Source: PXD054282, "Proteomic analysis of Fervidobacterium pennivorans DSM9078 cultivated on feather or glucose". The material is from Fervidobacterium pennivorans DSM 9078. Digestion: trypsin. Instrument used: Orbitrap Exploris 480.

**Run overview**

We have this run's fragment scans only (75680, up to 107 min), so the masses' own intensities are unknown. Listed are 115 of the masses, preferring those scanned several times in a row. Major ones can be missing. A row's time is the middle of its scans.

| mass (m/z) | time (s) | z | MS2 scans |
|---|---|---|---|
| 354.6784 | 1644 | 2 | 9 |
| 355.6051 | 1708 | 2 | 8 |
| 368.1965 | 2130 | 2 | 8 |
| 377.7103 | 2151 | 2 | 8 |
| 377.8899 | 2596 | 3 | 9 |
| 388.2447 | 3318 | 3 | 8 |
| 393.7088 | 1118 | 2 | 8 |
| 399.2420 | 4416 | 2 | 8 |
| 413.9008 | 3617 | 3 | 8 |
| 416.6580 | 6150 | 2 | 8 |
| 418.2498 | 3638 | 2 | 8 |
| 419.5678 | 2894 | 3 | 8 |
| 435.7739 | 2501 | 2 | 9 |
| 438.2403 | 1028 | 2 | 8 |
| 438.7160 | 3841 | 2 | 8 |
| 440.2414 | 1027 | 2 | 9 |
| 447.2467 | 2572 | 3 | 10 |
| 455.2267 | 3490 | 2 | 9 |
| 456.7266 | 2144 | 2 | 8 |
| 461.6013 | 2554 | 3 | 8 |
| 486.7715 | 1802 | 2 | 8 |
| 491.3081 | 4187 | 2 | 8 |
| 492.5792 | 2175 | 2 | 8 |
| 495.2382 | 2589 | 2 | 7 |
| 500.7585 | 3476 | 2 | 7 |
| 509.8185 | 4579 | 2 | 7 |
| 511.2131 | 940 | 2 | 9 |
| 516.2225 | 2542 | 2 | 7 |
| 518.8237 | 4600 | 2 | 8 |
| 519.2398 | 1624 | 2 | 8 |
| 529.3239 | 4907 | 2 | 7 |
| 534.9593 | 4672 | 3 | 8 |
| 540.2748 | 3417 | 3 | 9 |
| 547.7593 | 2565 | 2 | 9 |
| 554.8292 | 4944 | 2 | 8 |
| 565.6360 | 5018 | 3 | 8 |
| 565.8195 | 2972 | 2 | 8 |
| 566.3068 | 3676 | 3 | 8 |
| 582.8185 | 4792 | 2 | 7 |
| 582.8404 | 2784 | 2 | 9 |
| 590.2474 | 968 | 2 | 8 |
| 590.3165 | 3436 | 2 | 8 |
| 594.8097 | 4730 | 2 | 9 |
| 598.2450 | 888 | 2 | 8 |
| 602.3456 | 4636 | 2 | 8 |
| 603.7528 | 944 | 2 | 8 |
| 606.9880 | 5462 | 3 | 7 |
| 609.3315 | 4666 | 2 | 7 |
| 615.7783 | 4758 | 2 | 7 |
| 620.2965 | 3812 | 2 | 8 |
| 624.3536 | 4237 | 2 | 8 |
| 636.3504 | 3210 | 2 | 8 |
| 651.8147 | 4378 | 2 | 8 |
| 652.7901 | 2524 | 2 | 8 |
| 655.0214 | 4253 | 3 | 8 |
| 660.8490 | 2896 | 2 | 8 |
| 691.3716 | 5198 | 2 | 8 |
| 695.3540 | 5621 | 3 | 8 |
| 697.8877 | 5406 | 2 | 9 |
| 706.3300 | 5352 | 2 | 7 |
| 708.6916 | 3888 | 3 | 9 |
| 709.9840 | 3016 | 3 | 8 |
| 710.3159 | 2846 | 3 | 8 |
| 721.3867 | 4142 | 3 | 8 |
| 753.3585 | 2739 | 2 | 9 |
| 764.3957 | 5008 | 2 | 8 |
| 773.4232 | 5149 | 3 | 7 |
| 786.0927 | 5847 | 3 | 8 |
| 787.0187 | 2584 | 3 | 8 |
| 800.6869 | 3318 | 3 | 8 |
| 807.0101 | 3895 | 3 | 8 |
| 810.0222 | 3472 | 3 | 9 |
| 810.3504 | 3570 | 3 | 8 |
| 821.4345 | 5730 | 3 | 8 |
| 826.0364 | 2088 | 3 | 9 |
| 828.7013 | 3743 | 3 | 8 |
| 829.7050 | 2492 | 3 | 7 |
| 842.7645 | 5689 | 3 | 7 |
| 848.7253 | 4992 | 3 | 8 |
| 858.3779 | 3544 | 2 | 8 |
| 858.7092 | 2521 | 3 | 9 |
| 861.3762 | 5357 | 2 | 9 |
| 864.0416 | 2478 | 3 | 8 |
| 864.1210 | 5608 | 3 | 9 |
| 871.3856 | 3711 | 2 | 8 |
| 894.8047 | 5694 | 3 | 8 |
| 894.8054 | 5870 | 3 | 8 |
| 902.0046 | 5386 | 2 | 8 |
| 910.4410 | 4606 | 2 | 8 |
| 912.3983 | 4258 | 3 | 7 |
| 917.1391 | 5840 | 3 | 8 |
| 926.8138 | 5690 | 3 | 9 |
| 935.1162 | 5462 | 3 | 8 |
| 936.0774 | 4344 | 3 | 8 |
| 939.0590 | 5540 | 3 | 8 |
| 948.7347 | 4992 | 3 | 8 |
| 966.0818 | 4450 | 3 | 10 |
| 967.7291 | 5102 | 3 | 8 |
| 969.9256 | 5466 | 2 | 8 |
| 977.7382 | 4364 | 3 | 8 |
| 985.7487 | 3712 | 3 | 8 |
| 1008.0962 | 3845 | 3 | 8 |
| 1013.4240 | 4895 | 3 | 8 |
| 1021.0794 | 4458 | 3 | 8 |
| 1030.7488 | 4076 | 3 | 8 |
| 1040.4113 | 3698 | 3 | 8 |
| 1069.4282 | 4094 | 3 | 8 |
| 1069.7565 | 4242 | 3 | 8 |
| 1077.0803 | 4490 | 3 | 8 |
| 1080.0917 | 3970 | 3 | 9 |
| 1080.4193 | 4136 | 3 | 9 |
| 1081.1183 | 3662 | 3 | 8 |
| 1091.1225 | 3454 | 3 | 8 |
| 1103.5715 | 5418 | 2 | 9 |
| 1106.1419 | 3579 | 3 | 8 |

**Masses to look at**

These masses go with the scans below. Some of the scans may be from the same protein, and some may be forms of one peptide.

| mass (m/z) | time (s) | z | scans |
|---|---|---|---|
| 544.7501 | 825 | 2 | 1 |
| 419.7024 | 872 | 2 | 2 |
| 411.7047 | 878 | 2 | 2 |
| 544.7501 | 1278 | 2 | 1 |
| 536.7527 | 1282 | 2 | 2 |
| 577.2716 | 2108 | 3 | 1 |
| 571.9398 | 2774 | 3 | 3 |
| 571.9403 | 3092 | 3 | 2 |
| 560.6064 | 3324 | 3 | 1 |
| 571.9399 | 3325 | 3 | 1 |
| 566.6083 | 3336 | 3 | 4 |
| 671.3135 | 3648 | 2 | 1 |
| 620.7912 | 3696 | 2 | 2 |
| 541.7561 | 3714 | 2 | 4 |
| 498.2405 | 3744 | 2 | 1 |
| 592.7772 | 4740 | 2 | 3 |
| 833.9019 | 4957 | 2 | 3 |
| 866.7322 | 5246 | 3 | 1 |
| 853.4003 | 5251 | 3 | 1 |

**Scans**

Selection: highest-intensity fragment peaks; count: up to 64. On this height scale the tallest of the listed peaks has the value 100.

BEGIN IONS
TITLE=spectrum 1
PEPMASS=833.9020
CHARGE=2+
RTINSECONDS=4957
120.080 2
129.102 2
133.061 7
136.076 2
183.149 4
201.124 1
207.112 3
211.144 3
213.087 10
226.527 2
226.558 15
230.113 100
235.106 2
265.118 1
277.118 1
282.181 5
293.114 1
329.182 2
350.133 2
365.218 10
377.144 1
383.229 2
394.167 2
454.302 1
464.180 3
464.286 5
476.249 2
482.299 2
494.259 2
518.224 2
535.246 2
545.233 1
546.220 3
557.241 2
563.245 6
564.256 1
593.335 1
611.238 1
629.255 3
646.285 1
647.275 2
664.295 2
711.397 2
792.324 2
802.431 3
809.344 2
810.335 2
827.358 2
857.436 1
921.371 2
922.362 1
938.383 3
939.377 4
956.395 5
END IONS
Peptide: SFDNVTYEPIATVPN [secure]
Ion assignments:
120.080	immonium F
133.061	y1
136.076	immonium Y
183.149	internal-PI-CO
201.124	internal-VT
207.112	a2
211.144	internal-PI
213.087	y2-NH3
230.113	y2
235.106	b2
265.118	internal-TY
282.181	internal-PIA
293.114	internal-YE
329.182	y3
350.133	b3
377.144	internal-FDN
383.229	internal-PIAT
464.180	b4
482.299	internal-PIATV
535.246	a5
545.233	b5-H2O
546.220	b5-NH3
563.245	b5
646.285	b6-H2O
647.275	b6-NH3
664.295	b6
711.397	y7
809.344	b7-H2O
810.335	b7-NH3
827.358	b7
938.383	b8-H2O
939.377	b8-NH3
956.395	b8

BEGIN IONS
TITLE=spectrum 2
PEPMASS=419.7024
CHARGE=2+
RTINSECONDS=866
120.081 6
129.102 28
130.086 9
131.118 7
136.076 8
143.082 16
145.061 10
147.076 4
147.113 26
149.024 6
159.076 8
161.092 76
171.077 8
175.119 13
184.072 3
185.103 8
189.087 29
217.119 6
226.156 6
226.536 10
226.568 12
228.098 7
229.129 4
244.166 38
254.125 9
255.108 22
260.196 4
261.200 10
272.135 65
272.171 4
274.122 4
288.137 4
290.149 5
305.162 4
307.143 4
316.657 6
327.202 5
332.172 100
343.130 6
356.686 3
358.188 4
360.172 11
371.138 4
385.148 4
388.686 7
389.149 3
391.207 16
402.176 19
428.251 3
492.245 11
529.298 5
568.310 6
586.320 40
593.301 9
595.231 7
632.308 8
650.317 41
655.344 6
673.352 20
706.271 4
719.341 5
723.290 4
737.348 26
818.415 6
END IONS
Peptide: TSGTTM(ox)PK [secure]
Ion assignments:
129.102	y1-H2O
130.086	y1-NH3
147.113	y1
161.092	a2
171.077	b2-H2O
189.087	b2
226.156	y2-H2O
228.098	b3-H2O
244.166	y2
316.657	y6-H2O++
327.202	y3-CH4SO
360.172	y7-H2O++
391.207	y3
428.251	y4-CH4SO
492.245	y4
529.298	y5-CH4SO
586.320	y6-CH4SO
593.301	y5
595.231	b6
632.308	y6-H2O
650.317	y6
673.352	y7-CH4SO
719.341	y7-H2O
737.348	y7

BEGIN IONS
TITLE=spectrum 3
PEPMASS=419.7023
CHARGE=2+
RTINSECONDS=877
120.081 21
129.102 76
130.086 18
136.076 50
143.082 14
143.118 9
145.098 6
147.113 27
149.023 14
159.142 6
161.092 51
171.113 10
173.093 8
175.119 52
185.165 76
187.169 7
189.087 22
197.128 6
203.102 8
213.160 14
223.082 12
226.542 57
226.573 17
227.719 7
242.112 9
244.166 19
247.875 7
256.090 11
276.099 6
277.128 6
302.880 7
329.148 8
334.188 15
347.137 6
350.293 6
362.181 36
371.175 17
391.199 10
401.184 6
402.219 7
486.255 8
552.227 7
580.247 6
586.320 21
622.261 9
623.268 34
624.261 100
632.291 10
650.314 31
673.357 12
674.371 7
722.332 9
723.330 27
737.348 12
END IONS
The same precursor as scan 2 and at about the same time. The peaks in common include scan 2's b2, y1, y2, y3, y6 and y7.
Peptide: TSGTTM(ox)PK [secure]
Ion assignments:
129.102	y1-H2O
130.086	y1-NH3
147.113	y1
161.092	a2
189.087	b2
244.166	y2
329.148	b4-H2O
391.199	y3
586.320	y6-CH4SO
650.314	y6
737.348	y7

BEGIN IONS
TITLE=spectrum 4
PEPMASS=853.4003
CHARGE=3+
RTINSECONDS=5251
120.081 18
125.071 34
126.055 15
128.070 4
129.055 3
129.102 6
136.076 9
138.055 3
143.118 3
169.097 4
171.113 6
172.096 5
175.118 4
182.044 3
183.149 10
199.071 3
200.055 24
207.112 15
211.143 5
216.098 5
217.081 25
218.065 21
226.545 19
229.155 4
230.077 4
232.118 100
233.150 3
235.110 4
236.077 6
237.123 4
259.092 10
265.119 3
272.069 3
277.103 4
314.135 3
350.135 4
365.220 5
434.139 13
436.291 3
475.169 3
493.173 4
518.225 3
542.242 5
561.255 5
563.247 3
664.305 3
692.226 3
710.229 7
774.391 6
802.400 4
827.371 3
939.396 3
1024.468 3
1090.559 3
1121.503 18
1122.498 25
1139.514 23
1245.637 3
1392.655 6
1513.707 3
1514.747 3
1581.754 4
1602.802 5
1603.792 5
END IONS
Peptide: SFDNVTYEPIATVPNT(-h2o)YYYYR [outside chance] or SFDNVTYEPIAT(-h2o)VPNTYYYYR [outside chance]
The fragments leave the site open.
Ion assignments, assuming the first:
120.081	immonium F
136.076	immonium Y
175.118	y1
207.112	a2
235.110	b2
350.135	b3
561.255	y8++
563.247	b5
664.305	b6
827.371	b7
1024.468	y7
1121.503	y8
1392.655	y11
1602.802	y13
1603.792	y13 M+1

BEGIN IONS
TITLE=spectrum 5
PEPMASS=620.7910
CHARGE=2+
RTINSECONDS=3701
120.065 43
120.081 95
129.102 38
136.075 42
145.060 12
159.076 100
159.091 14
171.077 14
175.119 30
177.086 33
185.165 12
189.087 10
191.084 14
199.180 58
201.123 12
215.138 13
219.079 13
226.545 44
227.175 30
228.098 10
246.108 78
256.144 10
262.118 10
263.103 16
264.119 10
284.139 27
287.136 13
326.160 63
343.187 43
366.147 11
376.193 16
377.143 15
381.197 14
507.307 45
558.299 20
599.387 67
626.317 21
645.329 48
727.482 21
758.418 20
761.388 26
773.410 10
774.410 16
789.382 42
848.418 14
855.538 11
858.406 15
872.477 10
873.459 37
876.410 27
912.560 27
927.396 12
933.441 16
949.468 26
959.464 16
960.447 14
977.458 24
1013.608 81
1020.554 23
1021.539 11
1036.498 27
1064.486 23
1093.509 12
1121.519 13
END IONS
Peptide: WRPWYSTSGT [secure]
Ion assignments:
120.065	y1
136.075	immonium Y
159.076	y2-H2O
159.091	immonium W
177.086	y2
246.108	y3-H2O
264.119	y3
326.160	b2-NH3
343.187	b2
626.317	b4
761.388	a5
789.382	b5
848.418	a6
858.406	b6-H2O
876.410	b6
949.468	a7
977.458	b7
1036.498	a8
1064.486	b8
1121.519	b9

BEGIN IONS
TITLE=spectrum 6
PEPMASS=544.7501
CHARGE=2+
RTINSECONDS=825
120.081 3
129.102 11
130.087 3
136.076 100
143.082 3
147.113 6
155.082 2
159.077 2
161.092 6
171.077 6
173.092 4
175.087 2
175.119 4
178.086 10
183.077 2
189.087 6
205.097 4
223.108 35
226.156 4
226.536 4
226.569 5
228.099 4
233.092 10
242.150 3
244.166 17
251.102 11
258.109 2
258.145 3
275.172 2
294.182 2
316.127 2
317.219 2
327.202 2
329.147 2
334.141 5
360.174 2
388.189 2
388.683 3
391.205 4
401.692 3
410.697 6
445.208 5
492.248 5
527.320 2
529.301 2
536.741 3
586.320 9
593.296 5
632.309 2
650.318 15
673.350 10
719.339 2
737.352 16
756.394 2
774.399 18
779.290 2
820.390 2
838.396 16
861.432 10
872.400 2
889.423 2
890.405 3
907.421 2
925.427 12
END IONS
Against scan 2, the neutral mass is about 250.10 Da heavier. Recurring here: scan 2's y1, y2, y3, y4, y5, y6 and y7.
Peptide: YSTSGTTM(ox)PK [secure]
Ion assignments:
129.102	y1-H2O
130.087	y1-NH3
136.076	immonium Y
147.113	y1
159.077	internal-GT
161.092	internal-ST-CO
171.077	internal-ST-H2O
189.087	internal-ST
223.108	a2
226.156	y2-H2O
233.092	b2-H2O
244.166	y2
251.102	b2
327.202	y3-CH4SO
334.141	b3-H2O
360.174	y7-H2O++
391.205	y3
410.697	y8-H2O++
492.248	y4
529.301	y5-CH4SO
586.320	y6-CH4SO
593.296	y5
632.309	y6-H2O
650.318	y6
673.350	y7-CH4SO
719.339	y7-H2O
737.352	y7
774.399	y8-CH4SO
820.390	y8-H2O
838.396	y8
861.432	y9-CH4SO
907.421	y9-H2O
925.427	y9

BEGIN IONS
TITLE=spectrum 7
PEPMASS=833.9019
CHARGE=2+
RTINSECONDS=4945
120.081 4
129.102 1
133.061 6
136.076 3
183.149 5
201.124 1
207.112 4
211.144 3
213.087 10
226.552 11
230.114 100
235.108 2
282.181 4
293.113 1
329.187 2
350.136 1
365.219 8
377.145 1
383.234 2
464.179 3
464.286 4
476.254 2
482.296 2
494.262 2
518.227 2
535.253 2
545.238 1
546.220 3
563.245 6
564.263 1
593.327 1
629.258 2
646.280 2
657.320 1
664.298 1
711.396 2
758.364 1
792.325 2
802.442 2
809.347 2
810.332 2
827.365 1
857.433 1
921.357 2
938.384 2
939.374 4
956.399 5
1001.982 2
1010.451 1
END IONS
Same precursor as scan 1 and at about the same time. Shared peaks include scan 1's b5, b6, b7, b8, y1, y2, y3 and y7.
Peptide: SFDNVTYEPIATVPN [secure]
Ion assignments:
120.081	immonium F
133.061	y1
136.076	immonium Y
183.149	internal-PI-CO
201.124	internal-VT
207.112	a2
211.144	internal-PI
213.087	y2-NH3
230.114	y2
235.108	b2
282.181	internal-PIA
293.113	internal-YE
329.187	y3
350.136	b3
377.145	internal-FDN
464.179	b4
482.296	internal-PIATV
535.253	a5
545.238	b5-H2O
546.220	b5-NH3
563.245	b5
646.280	b6-H2O
664.298	b6
711.396	y7
809.347	b7-H2O
810.332	b7-NH3
827.365	b7
938.384	b8-H2O
939.374	b8-NH3
956.399	b8

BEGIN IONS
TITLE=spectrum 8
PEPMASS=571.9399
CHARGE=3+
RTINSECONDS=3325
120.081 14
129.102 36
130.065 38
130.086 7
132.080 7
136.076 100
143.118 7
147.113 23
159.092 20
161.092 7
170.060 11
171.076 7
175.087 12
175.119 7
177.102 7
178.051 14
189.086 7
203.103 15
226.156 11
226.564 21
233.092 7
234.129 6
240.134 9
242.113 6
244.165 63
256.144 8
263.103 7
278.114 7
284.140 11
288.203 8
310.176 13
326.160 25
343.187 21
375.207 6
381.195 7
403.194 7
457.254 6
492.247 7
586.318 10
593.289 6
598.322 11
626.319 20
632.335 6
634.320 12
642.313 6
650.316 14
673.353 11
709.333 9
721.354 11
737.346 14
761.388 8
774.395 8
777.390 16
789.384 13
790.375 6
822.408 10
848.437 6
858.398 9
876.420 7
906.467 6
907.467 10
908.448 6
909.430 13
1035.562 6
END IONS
Compared with scan 6, the neutral mass is about 625.31 Da heavier. The peaks in common include scan 6's y1, y2, y4, y5, y6 and y7. Shifted by that mass: that scan's b2 to 876.420 (b6 here).
Peptide: WRPWYSTSGTTM(ox)PK [secure]
Ion assignments:
129.102	y1-H2O
130.086	y1-NH3
136.076	immonium Y
147.113	y1
159.092	immonium W
161.092	internal-ST-CO
171.076	internal-ST-H2O
189.086	internal-ST
203.103	internal-TT
226.156	y2-H2O
244.165	y2
256.144	internal-PW-CO
284.140	internal-PW
326.160	b2-NH3
343.187	b2
492.247	y4
586.318	y6-CH4SO
593.289	y5
598.322	a4
626.319	b4
650.316	y6
673.353	y7-CH4SO
737.346	y7
761.388	a5
774.395	y8-CH4SO
789.384	b5
858.398	b6-H2O
876.420	b6

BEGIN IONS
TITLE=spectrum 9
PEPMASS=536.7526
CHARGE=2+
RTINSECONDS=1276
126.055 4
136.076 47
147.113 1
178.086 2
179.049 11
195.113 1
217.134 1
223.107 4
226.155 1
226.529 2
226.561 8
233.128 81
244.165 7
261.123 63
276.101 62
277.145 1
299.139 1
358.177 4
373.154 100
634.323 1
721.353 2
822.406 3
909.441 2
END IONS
Relative to scan 6, the neutral mass is about 15.99 Da lighter. Recurring here: scan 6's y1 and y2. Shifted by that mass: scan 6's y6 to 634.323, y7 to 721.353, y8 to 822.406, y9 to 909.441.
Peptide: YSTSGTTMPK [secure]
Ion assignments:
136.076	immonium Y
147.113	y1
223.107	a2
226.155	y2-H2O
244.165	y2
358.177	y3-NH3
634.323	y6
721.353	y7
822.406	y8
909.441	y9

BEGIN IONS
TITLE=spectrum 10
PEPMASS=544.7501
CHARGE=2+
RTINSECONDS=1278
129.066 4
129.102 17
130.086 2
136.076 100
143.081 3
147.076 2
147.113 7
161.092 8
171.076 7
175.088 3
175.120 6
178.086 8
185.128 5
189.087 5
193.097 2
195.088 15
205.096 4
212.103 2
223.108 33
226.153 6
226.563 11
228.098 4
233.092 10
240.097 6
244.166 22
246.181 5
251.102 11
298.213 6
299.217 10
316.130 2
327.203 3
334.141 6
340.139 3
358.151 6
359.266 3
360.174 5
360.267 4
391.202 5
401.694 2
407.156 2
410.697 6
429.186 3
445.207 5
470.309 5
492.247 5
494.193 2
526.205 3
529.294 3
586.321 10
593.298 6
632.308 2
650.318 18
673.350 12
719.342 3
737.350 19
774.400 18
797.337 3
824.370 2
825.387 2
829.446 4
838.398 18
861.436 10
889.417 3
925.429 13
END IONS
The same precursor as scan 6, but 8 min later. Recurring here: scan 6's y2, y3, y4, y5, y6, y7, y8 and y9.
Peptide: YSTSGTTM(ox)PK [secure]
Ion assignments:
129.102	y1-H2O
130.086	y1-NH3
136.076	immonium Y
147.113	y1
161.092	internal-ST-CO
171.076	internal-ST-H2O
189.087	internal-ST
223.108	a2
226.153	y2-H2O
233.092	b2-H2O
244.166	y2
251.102	b2
327.203	y3-CH4SO
334.141	b3-H2O
360.174	y7-H2O++
391.202	y3
407.156	internal-GTTM(ox)
410.697	y8-H2O++
492.247	y4
529.294	y5-CH4SO
586.321	y6-CH4SO
593.298	y5
632.308	y6-H2O
650.318	y6
673.350	y7-CH4SO
719.342	y7-H2O
737.350	y7
774.400	y8-CH4SO
838.398	y8
861.436	y9-CH4SO
925.429	y9

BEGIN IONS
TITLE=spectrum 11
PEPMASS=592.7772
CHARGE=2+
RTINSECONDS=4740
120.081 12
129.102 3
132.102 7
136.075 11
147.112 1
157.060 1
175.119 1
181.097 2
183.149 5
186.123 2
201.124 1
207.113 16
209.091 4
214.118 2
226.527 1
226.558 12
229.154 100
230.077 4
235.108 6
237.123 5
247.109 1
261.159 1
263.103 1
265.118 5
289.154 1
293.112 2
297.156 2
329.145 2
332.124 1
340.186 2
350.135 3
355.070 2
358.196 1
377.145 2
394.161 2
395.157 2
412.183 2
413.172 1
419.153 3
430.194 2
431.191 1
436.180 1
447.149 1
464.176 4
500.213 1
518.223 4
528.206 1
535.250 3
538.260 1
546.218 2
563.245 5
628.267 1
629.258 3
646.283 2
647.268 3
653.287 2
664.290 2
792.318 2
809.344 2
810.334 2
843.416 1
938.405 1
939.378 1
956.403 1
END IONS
Against scan 7, the neutral mass is about 482.25 Da lighter. Recurring here: that scan's b2, b3, b4, b5, b6 and b8. Shifted by that mass: scan 7's y7 to 229.154 (y2 here).
Peptide: SFDNVTYEPI [secure]
Ion assignments:
120.081	immonium F
132.102	y1
136.075	immonium Y
186.123	internal-NV-CO
201.124	internal-VT
207.113	a2
214.118	internal-NV
229.154	y2
230.077	internal-DN
235.108	b2
237.123	internal-TY-CO
247.109	internal-TY-H2O
263.103	internal-FD
265.118	internal-TY
293.112	internal-YE
329.145	internal-DNV
332.124	b3-H2O
340.186	y3-H2O
350.135	b3
358.196	y3
377.145	internal-FDN
394.161	internal-TYE
430.194	internal-DNVT
436.180	a4
447.149	b4-NH3
464.176	b4
535.250	a5
546.218	b5-NH3
563.245	b5
646.283	b6-H2O
647.268	b6-NH3
664.290	b6
809.344	b7-H2O
810.334	b7-NH3
939.378	b8-NH3
956.403	b8

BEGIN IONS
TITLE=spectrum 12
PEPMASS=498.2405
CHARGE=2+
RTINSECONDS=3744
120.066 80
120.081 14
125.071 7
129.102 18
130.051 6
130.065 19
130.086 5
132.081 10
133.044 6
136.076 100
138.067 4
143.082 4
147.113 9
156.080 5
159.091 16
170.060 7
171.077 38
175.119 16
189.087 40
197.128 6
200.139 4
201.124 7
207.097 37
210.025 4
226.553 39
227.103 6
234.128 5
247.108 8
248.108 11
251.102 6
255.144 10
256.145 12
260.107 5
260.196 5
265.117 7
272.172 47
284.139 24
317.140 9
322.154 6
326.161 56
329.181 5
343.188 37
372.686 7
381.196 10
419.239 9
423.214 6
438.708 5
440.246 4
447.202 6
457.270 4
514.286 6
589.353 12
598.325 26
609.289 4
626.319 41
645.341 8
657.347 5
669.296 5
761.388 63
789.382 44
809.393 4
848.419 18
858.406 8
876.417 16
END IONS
Compared with scan 5, this peptide measures about 245.10 Da lighter. The peaks in common include scan 5's b2, b4, b5, b6 and y1.
Peptide: WRPWYST [secure]
Ion assignments:
120.066	y1
136.076	immonium Y
159.091	immonium W
189.087	y2-H2O
207.097	y2
251.102	internal-YS
256.145	internal-PW-CO
284.139	internal-PW
326.161	b2-NH3
343.188	b2
423.214	b3-NH3
438.708	b6++
447.202	internal-PWY
598.325	a4
609.289	b4-NH3
626.319	b4
761.388	a5
789.382	b5
809.393	y6
848.419	a6
858.406	b6-H2O
876.417	b6

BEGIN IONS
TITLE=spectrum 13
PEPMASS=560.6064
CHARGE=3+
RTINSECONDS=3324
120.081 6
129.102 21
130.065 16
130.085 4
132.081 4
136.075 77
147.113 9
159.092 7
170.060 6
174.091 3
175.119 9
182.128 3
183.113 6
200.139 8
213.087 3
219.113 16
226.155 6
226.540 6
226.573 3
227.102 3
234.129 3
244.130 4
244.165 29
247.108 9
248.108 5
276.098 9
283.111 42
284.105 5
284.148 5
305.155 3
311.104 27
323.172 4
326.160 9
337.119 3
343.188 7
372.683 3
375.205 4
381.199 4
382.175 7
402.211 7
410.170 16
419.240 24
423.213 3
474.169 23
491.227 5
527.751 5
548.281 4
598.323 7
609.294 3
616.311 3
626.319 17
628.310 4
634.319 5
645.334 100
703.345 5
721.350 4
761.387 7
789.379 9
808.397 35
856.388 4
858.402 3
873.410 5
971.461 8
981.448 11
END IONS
Peptide: WRPWYS(-h2o)TSGTTMPK [outside chance] or WRPWYST(-h2o)SGTTMPK [outside chance] or WRPWYSTS(-h2o)GTTMPK [outside chance]
The fragments leave the site open.
Ion assignments, assuming the first:
129.102	y1-H2O
130.085	y1-NH3
136.075	immonium Y
147.113	y1
159.092	immonium W
226.155	y2-H2O
244.165	y2
326.160	b2-NH3
343.188	b2
375.205	y3
423.213	b3-NH3
527.751	y10++
598.323	a4
609.294	b4-NH3
616.311	y6-H2O
626.319	b4
634.319	y6
703.345	y7-H2O
721.350	y7
761.387	a5
789.379	b5
858.402	b6
873.410	y9-H2O

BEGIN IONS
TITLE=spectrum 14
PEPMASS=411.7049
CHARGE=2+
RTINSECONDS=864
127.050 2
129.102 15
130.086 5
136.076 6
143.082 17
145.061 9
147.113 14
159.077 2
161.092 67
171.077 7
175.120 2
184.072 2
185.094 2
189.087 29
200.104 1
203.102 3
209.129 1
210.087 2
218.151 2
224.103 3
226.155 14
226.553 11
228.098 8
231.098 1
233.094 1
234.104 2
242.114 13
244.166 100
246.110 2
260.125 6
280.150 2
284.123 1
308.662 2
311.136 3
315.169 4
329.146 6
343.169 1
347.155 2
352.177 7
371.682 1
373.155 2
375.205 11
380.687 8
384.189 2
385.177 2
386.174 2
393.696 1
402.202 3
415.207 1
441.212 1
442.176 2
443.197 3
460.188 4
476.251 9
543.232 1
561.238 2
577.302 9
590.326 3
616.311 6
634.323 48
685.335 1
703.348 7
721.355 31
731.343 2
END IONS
Against scan 3, this peptide measures about 15.99 Da lighter. Recurring here: that scan's b2, y1 and y2. Moved by the same mass: that scan's y3 to 375.205, y6 to 634.323, y7 to 721.355.
Peptide: TSGTTMPK [secure]
Ion assignments:
127.050	internal-SG-H2O
129.102	y1-H2O
130.086	y1-NH3
145.061	internal-SG
147.113	y1
159.077	internal-GT
161.092	a2
171.077	b2-H2O
185.094	internal-TT-H2O
189.087	b2
203.102	internal-TT
226.155	y2-H2O
228.098	b3-H2O
233.094	internal-TM
242.114	internal-GTT-H2O
244.166	y2
246.110	b3
260.125	internal-GTT
280.150	y5-H2O++
308.662	y6-H2O++
329.146	b4-H2O
347.155	b4
352.177	y7-H2O++
375.205	y3
476.251	y4
561.238	b6-H2O
577.302	y5
616.311	y6-H2O
634.323	y6
703.348	y7-H2O
721.355	y7

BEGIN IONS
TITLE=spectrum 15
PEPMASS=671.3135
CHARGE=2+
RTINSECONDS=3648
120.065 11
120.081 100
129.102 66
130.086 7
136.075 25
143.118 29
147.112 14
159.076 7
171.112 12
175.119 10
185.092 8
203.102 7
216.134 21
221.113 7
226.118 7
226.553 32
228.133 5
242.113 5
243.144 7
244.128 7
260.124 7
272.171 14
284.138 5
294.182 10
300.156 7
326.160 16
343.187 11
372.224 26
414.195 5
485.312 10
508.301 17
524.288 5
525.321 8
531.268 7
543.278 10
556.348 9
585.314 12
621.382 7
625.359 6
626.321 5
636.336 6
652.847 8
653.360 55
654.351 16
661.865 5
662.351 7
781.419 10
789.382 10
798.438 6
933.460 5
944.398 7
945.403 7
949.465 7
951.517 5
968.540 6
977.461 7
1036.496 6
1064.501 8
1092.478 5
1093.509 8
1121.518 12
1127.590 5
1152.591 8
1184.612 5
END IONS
Against scan 5, the neutral mass is about 101.04 Da heavier. Shared peaks include that scan's b2, b4, b5, b7, b8, b9 and y1.
Peptide: WRPWYSTSGTT [secure]
Ion assignments:
120.065	y1
136.075	immonium Y
203.102	y2-H2O
221.113	y2
260.124	y3-H2O
326.160	b2-NH3
343.187	b2
626.321	b4
789.382	b5
949.465	a7
977.461	b7
1036.496	a8
1064.501	b8
1121.518	b9

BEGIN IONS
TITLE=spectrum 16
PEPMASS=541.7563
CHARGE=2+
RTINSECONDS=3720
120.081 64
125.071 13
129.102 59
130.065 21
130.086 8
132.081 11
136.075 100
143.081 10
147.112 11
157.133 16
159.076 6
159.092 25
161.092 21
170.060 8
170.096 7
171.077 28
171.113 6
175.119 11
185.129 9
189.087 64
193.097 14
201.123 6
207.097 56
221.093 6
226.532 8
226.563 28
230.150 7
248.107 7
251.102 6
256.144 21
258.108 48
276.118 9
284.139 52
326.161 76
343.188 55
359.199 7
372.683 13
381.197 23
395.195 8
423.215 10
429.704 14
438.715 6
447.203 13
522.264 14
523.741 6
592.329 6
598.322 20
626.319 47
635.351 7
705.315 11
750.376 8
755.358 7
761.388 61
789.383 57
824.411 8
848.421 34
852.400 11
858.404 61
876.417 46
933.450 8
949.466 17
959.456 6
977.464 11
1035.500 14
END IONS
Against scan 12, the neutral mass is about 87.03 Da heavier. Shared peaks include scan 12's b2, b4, b5, b6 and b6++. Moved by the same mass: that scan's y1 to 207.097 (y2 here).
Peptide: WRPWYSTS [probable]
Ion assignments:
136.075	immonium Y
159.092	immonium W
189.087	y2-H2O
207.097	y2
251.102	internal-YS
256.144	internal-PW-CO
276.118	y3-H2O
284.139	internal-PW
326.161	b2-NH3
343.188	b2
395.195	b5++
423.215	b3-NH3
429.704	b6-H2O++
438.715	b6++
447.203	internal-PWY
598.322	a4
626.319	b4
761.388	a5
789.383	b5
848.421	a6
858.404	b6-H2O
876.417	b6
949.466	a7
959.456	b7-H2O
977.464	b7

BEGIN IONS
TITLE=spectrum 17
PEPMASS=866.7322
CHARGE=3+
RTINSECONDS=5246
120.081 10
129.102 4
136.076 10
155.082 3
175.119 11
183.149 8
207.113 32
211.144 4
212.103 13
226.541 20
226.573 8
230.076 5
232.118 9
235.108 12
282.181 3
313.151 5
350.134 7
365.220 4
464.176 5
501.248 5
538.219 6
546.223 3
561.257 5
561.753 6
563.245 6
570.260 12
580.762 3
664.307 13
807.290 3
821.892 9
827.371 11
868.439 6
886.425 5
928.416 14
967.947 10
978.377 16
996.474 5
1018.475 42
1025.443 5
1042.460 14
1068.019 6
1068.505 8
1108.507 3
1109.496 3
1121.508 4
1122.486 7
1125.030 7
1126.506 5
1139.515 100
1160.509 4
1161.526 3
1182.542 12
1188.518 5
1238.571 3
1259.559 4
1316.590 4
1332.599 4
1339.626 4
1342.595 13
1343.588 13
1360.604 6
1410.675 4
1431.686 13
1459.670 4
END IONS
Compared with scan 1, the neutral mass is about 931.39 Da heavier. The peaks in common include that scan's b2, b3, b4 and b5.
Peptide: SFDNVTYEPIATVPNTYYYYR plus a sodium ion in place of a proton (+21.982 Da), site not determined [probable]
Ion assignments:
120.081	immonium F
136.076	immonium Y
175.119	y1
183.149	internal-PI-CO
207.113	a2
211.144	internal-PI
212.103	internal-PN
230.076	internal-DN
235.108	b2
282.181	internal-PIA
313.151	internal-PNT
350.134	b3
464.176	b4
501.248	y3
546.223	b5-NH3
561.257	y8-H2O++
561.753	y8-NH3++
563.245	b5
570.260	y8++
664.307	y4
886.425	y14++
928.416	y6
967.947	y15++
978.377	b8
1018.475	y16++
1025.443	y7-NH3
1042.460	y7
1068.019	y17++
1121.508	y8-H2O
1122.486	y8-NH3
1125.030	y18++
1139.515	y8
1182.542	y19++
1188.518	b10
1238.571	y9
1259.559	b11
1332.599	a12
1339.626	y10
1342.595	b12-H2O
1343.588	b12-NH3
1360.604	b12
1410.675	y11
1459.670	b13

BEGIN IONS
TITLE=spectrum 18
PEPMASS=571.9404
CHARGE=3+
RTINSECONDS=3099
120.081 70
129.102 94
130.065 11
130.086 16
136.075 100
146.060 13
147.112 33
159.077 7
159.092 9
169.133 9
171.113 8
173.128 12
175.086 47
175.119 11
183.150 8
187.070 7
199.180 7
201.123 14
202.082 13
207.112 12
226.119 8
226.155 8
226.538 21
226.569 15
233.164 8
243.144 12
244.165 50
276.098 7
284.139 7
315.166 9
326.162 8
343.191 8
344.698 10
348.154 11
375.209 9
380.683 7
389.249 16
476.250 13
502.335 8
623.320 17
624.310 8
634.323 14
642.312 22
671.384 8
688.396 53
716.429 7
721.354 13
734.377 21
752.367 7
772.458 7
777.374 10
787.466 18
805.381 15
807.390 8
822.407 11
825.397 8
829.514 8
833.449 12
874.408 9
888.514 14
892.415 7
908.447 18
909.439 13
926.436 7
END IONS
The same precursor as scan 8, but 4 min earlier. A modification may sit on another residue here, which would move the fragments between the two sites. Shared peaks include scan 8's b2, y1 and y2.
Peptide: WRPW(ox)YSTSGTTMPK [favoured]
Ion assignments:
129.102	y1-H2O
130.086	y1-NH3
136.075	immonium Y
147.112	y1
159.092	immonium W
226.155	y2-H2O
244.165	y2
326.162	b2-NH3
343.191	b2
375.209	y3
476.250	y4
624.310	b4-H2O
634.323	y6
642.312	b4
721.354	y7
805.381	b5
822.407	y8
874.408	b6-H2O
892.415	b6
909.439	y9

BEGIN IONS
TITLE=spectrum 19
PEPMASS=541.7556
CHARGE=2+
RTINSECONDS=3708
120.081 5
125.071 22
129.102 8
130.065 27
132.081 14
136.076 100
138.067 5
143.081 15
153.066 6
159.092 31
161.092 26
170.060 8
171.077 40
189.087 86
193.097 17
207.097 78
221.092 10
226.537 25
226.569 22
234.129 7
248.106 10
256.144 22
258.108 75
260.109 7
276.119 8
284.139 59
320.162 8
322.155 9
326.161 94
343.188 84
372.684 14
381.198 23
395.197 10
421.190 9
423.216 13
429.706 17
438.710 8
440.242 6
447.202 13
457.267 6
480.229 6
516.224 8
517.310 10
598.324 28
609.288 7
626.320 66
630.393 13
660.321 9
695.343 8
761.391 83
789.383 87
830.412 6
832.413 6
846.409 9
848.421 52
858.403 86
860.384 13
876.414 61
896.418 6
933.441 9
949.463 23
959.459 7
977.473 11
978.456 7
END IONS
The same precursor as scan 16 and at about the same time. Shared peaks include that scan's b2, b4, b5, b5++, b6, b6++, b7 and y2.
Peptide: WRPWYSTS [secure]
Ion assignments:
136.076	immonium Y
159.092	immonium W
189.087	y2-H2O
207.097	y2
256.144	internal-PW-CO
276.119	y3-H2O
284.139	internal-PW
326.161	b2-NH3
343.188	b2
395.197	b5++
423.216	b3-NH3
429.706	b6-H2O++
438.710	b6++
440.242	b3
447.202	internal-PWY
480.229	b7-H2O++
598.324	a4
609.288	b4-NH3
626.320	b4
761.391	a5
789.383	b5
848.421	a6
858.403	b6-H2O
876.414	b6
896.418	y7
949.463	a7
959.459	b7-H2O
977.473	b7

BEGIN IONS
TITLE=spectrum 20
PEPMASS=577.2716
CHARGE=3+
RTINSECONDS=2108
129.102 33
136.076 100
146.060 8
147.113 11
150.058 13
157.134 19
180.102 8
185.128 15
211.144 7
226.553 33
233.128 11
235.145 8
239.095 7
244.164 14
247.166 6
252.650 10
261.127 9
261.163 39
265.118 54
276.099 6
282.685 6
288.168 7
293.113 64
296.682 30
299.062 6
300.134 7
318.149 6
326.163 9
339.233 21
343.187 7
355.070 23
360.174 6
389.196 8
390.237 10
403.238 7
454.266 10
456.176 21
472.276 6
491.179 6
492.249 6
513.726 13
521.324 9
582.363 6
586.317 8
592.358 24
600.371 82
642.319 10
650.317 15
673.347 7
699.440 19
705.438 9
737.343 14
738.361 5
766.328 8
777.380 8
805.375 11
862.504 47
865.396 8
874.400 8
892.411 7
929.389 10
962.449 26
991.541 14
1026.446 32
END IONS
Relative to scan 8, the neutral mass is about 16.00 Da heavier. Recurring here: that scan's b2, y1, y2, y4, y6 and y7. Moved by the same mass: scan 8's b4 to 642.319, b5 to 805.375, b6 to 892.411.
Peptide: WRPW(ox)YSTSGTTM(ox)PK [favoured]
Ion assignments:
129.102	y1-H2O
136.076	immonium Y
147.113	y1
244.164	y2
326.163	b2-NH3
343.187	b2
360.174	y7-H2O++
492.249	y4
586.317	y6-CH4SO
642.319	b4
650.317	y6
673.347	y7-CH4SO
737.343	y7
777.380	a5
805.375	b5
874.400	b6-H2O
892.411	b6

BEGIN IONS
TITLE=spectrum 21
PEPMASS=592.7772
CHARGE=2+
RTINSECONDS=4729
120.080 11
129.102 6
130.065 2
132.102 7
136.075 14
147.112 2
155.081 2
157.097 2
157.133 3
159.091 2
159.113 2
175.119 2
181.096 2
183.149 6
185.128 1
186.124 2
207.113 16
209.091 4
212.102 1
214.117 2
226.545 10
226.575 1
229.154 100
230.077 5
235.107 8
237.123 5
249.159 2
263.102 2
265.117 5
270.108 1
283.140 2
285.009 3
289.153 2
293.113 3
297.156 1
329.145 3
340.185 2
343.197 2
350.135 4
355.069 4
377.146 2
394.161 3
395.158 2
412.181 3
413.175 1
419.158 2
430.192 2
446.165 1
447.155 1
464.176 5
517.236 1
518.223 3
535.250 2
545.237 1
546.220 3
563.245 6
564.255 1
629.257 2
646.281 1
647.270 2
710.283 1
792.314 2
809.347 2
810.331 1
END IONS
The same precursor as scan 11 and at about the same time. Recurring here: scan 11's b2, b3, b4, b5, y1 and y2.
Peptide: SFDNVTYEPI [secure]
Ion assignments:
120.080	immonium F
132.102	y1
136.075	immonium Y
186.124	internal-NV-CO
207.113	a2
214.117	internal-NV
229.154	y2
230.077	internal-DN
235.107	b2
237.123	internal-TY-CO
263.102	internal-FD
265.117	internal-TY
293.113	internal-YE
329.145	internal-DNV
340.185	y3-H2O
350.135	b3
377.146	internal-FDN
394.161	internal-TYE
430.192	internal-DNVT
446.165	b4-H2O
447.155	b4-NH3
464.176	b4
535.250	a5
545.237	b5-H2O
546.220	b5-NH3
563.245	b5
646.281	b6-H2O
647.270	b6-NH3
809.347	b7-H2O
810.331	b7-NH3

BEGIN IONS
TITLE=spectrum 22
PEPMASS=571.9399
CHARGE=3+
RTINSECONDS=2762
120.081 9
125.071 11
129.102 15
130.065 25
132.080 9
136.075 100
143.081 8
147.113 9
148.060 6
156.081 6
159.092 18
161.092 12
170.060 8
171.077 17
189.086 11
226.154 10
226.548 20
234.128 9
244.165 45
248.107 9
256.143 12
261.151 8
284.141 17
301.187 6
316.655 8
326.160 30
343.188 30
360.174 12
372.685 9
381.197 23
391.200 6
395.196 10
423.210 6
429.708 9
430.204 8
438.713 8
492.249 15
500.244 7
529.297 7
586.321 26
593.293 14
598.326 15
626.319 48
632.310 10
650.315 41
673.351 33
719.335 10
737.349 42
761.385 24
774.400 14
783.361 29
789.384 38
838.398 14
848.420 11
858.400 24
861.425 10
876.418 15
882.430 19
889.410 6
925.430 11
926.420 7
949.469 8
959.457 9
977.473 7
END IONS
The same precursor as scan 8, but 9 min earlier. Recurring here: scan 8's b5, b6, y1, y2, y4, y5, y6 and y7.
Peptide: WRPWYSTSGTTM(ox)PK [secure]
Ion assignments:
129.102	y1-H2O
136.075	immonium Y
147.113	y1
159.092	immonium W
161.092	internal-ST-CO
171.077	internal-ST-H2O
189.086	internal-ST
226.154	y2-H2O
244.165	y2
256.143	internal-PW-CO
284.141	internal-PW
316.655	y6-H2O++
326.160	b2-NH3
343.188	b2
360.174	y7-H2O++
391.200	y3
395.196	b5++
423.210	b3-NH3
429.708	b6-H2O++
438.713	b6++
492.249	y4
529.297	y5-CH4SO
586.321	y6-CH4SO
593.293	y5
598.326	a4
626.319	b4
632.310	y6-H2O
650.315	y6
673.351	y7-CH4SO
719.335	y7-H2O
737.349	y7
761.385	a5
774.400	y8-CH4SO
789.384	b5
838.398	y8
848.420	a6
858.400	b6-H2O
876.418	b6
925.430	y9
949.469	a7
959.457	b7-H2O
977.473	b7

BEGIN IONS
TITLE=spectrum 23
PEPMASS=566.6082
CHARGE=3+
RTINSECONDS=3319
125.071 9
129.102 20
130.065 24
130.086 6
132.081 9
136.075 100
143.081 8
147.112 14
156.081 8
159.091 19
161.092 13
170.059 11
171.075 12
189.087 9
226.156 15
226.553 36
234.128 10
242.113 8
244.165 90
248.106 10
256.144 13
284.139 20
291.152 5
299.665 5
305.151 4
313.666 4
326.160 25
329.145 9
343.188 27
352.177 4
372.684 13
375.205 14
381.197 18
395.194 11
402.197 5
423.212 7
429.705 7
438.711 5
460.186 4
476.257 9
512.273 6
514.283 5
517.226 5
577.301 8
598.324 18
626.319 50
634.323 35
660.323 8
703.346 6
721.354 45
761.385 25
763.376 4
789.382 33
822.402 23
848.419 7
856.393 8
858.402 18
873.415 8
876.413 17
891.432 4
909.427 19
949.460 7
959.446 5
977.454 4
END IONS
Compared with scan 8, the neutral mass is about 16.00 Da lighter. Recurring here: that scan's b2, b4, b5, b6, y1 and y2. Moved by the same mass: that scan's y4 to 476.257, y5 to 577.301, y6 to 634.323, y7 to 721.354.
Peptide: WRPWYSTSGTTMPK [secure]
Ion assignments:
129.102	y1-H2O
130.086	y1-NH3
136.075	immonium Y
147.112	y1
159.091	immonium W
161.092	internal-ST-CO
171.075	internal-ST-H2O
189.087	internal-ST
226.156	y2-H2O
244.165	y2
256.144	internal-PW-CO
284.139	internal-PW
305.151	b4-NH3++
313.666	b4++
326.160	b2-NH3
343.188	b2
352.177	y7-H2O++
375.205	y3
395.194	b5++
423.212	b3-NH3
429.705	b6-H2O++
438.711	b6++
476.257	y4
577.301	y5
598.324	a4
626.319	b4
634.323	y6
703.346	y7-H2O
721.354	y7
761.385	a5
789.382	b5
822.402	y8
848.419	a6
858.402	b6-H2O
876.413	b6
909.427	y9
959.446	b7-H2O
977.454	b7

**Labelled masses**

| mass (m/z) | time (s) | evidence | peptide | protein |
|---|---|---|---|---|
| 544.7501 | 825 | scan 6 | YSTSGTTM(ox)PK | Uncharacterized protein (H9UD27) |
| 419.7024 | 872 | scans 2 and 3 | TSGTTM(ox)PK | Uncharacterized protein (H9UD27) |
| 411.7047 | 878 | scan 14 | TSGTTMPK | Uncharacterized protein (H9UD27) |
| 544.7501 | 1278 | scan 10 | YSTSGTTM(ox)PK | Uncharacterized protein (H9UD27) |
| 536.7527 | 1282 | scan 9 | YSTSGTTMPK | Uncharacterized protein (H9UD27) |
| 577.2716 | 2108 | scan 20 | WRPW(ox)YSTSGTTM(ox)PK (uncertain) | Uncharacterized protein (H9UD27), if the peptide is right |
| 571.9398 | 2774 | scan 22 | WRPWYSTSGTTM(ox)PK | Uncharacterized protein (H9UD27) |
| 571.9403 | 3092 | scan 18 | WRPW(ox)YSTSGTTMPK (uncertain) | Uncharacterized protein (H9UD27), if the peptide is right |
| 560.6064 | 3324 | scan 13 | WRPWYS(-h2o)TSGTTMPK (site uncertain) | Uncharacterized protein (H9UD27) |
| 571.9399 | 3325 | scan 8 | WRPWYSTSGTTM(ox)PK | Uncharacterized protein (H9UD27) |
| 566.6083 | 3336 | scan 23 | WRPWYSTSGTTMPK | Uncharacterized protein (H9UD27) |
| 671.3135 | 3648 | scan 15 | WRPWYSTSGTT | Uncharacterized protein (H9UD27) |
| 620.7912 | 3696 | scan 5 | WRPWYSTSGT | Uncharacterized protein (H9UD27) |
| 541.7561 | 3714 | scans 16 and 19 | WRPWYSTS | Uncharacterized protein (H9UD27) |
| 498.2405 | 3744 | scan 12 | WRPWYST | Uncharacterized protein (H9UD27) |
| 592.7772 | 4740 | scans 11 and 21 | SFDNVTYEPI | Uncharacterized protein (H9UD27) |
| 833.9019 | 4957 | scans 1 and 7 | SFDNVTYEPIATVPN | Uncharacterized protein (H9UD27) |
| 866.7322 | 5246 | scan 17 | SFDNVTYEPIATVPNTYYYYR and a sodium ion in place of a proton (+21.982 Da), position not fixed by the fragments | Uncharacterized protein (H9UD27) |
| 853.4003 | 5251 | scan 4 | SFDNVTYEPIATVPNT(-h2o)YYYYR (only a guess) | Uncharacterized protein (H9UD27), if the peptide is right |

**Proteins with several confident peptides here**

- Scans 1, 2, 3, 5, 6, 7, 8, 9, 10, 11, 12, 13, 14, 15, 16, 17, 19, 21, 22 and 23: 10 peptides of Uncharacterized protein (Ferpe_1343, H9UD27). These scans cover residues 565-578 and 585-605 of its 804 residues. Scans 4, 18 and 20 may belong here too.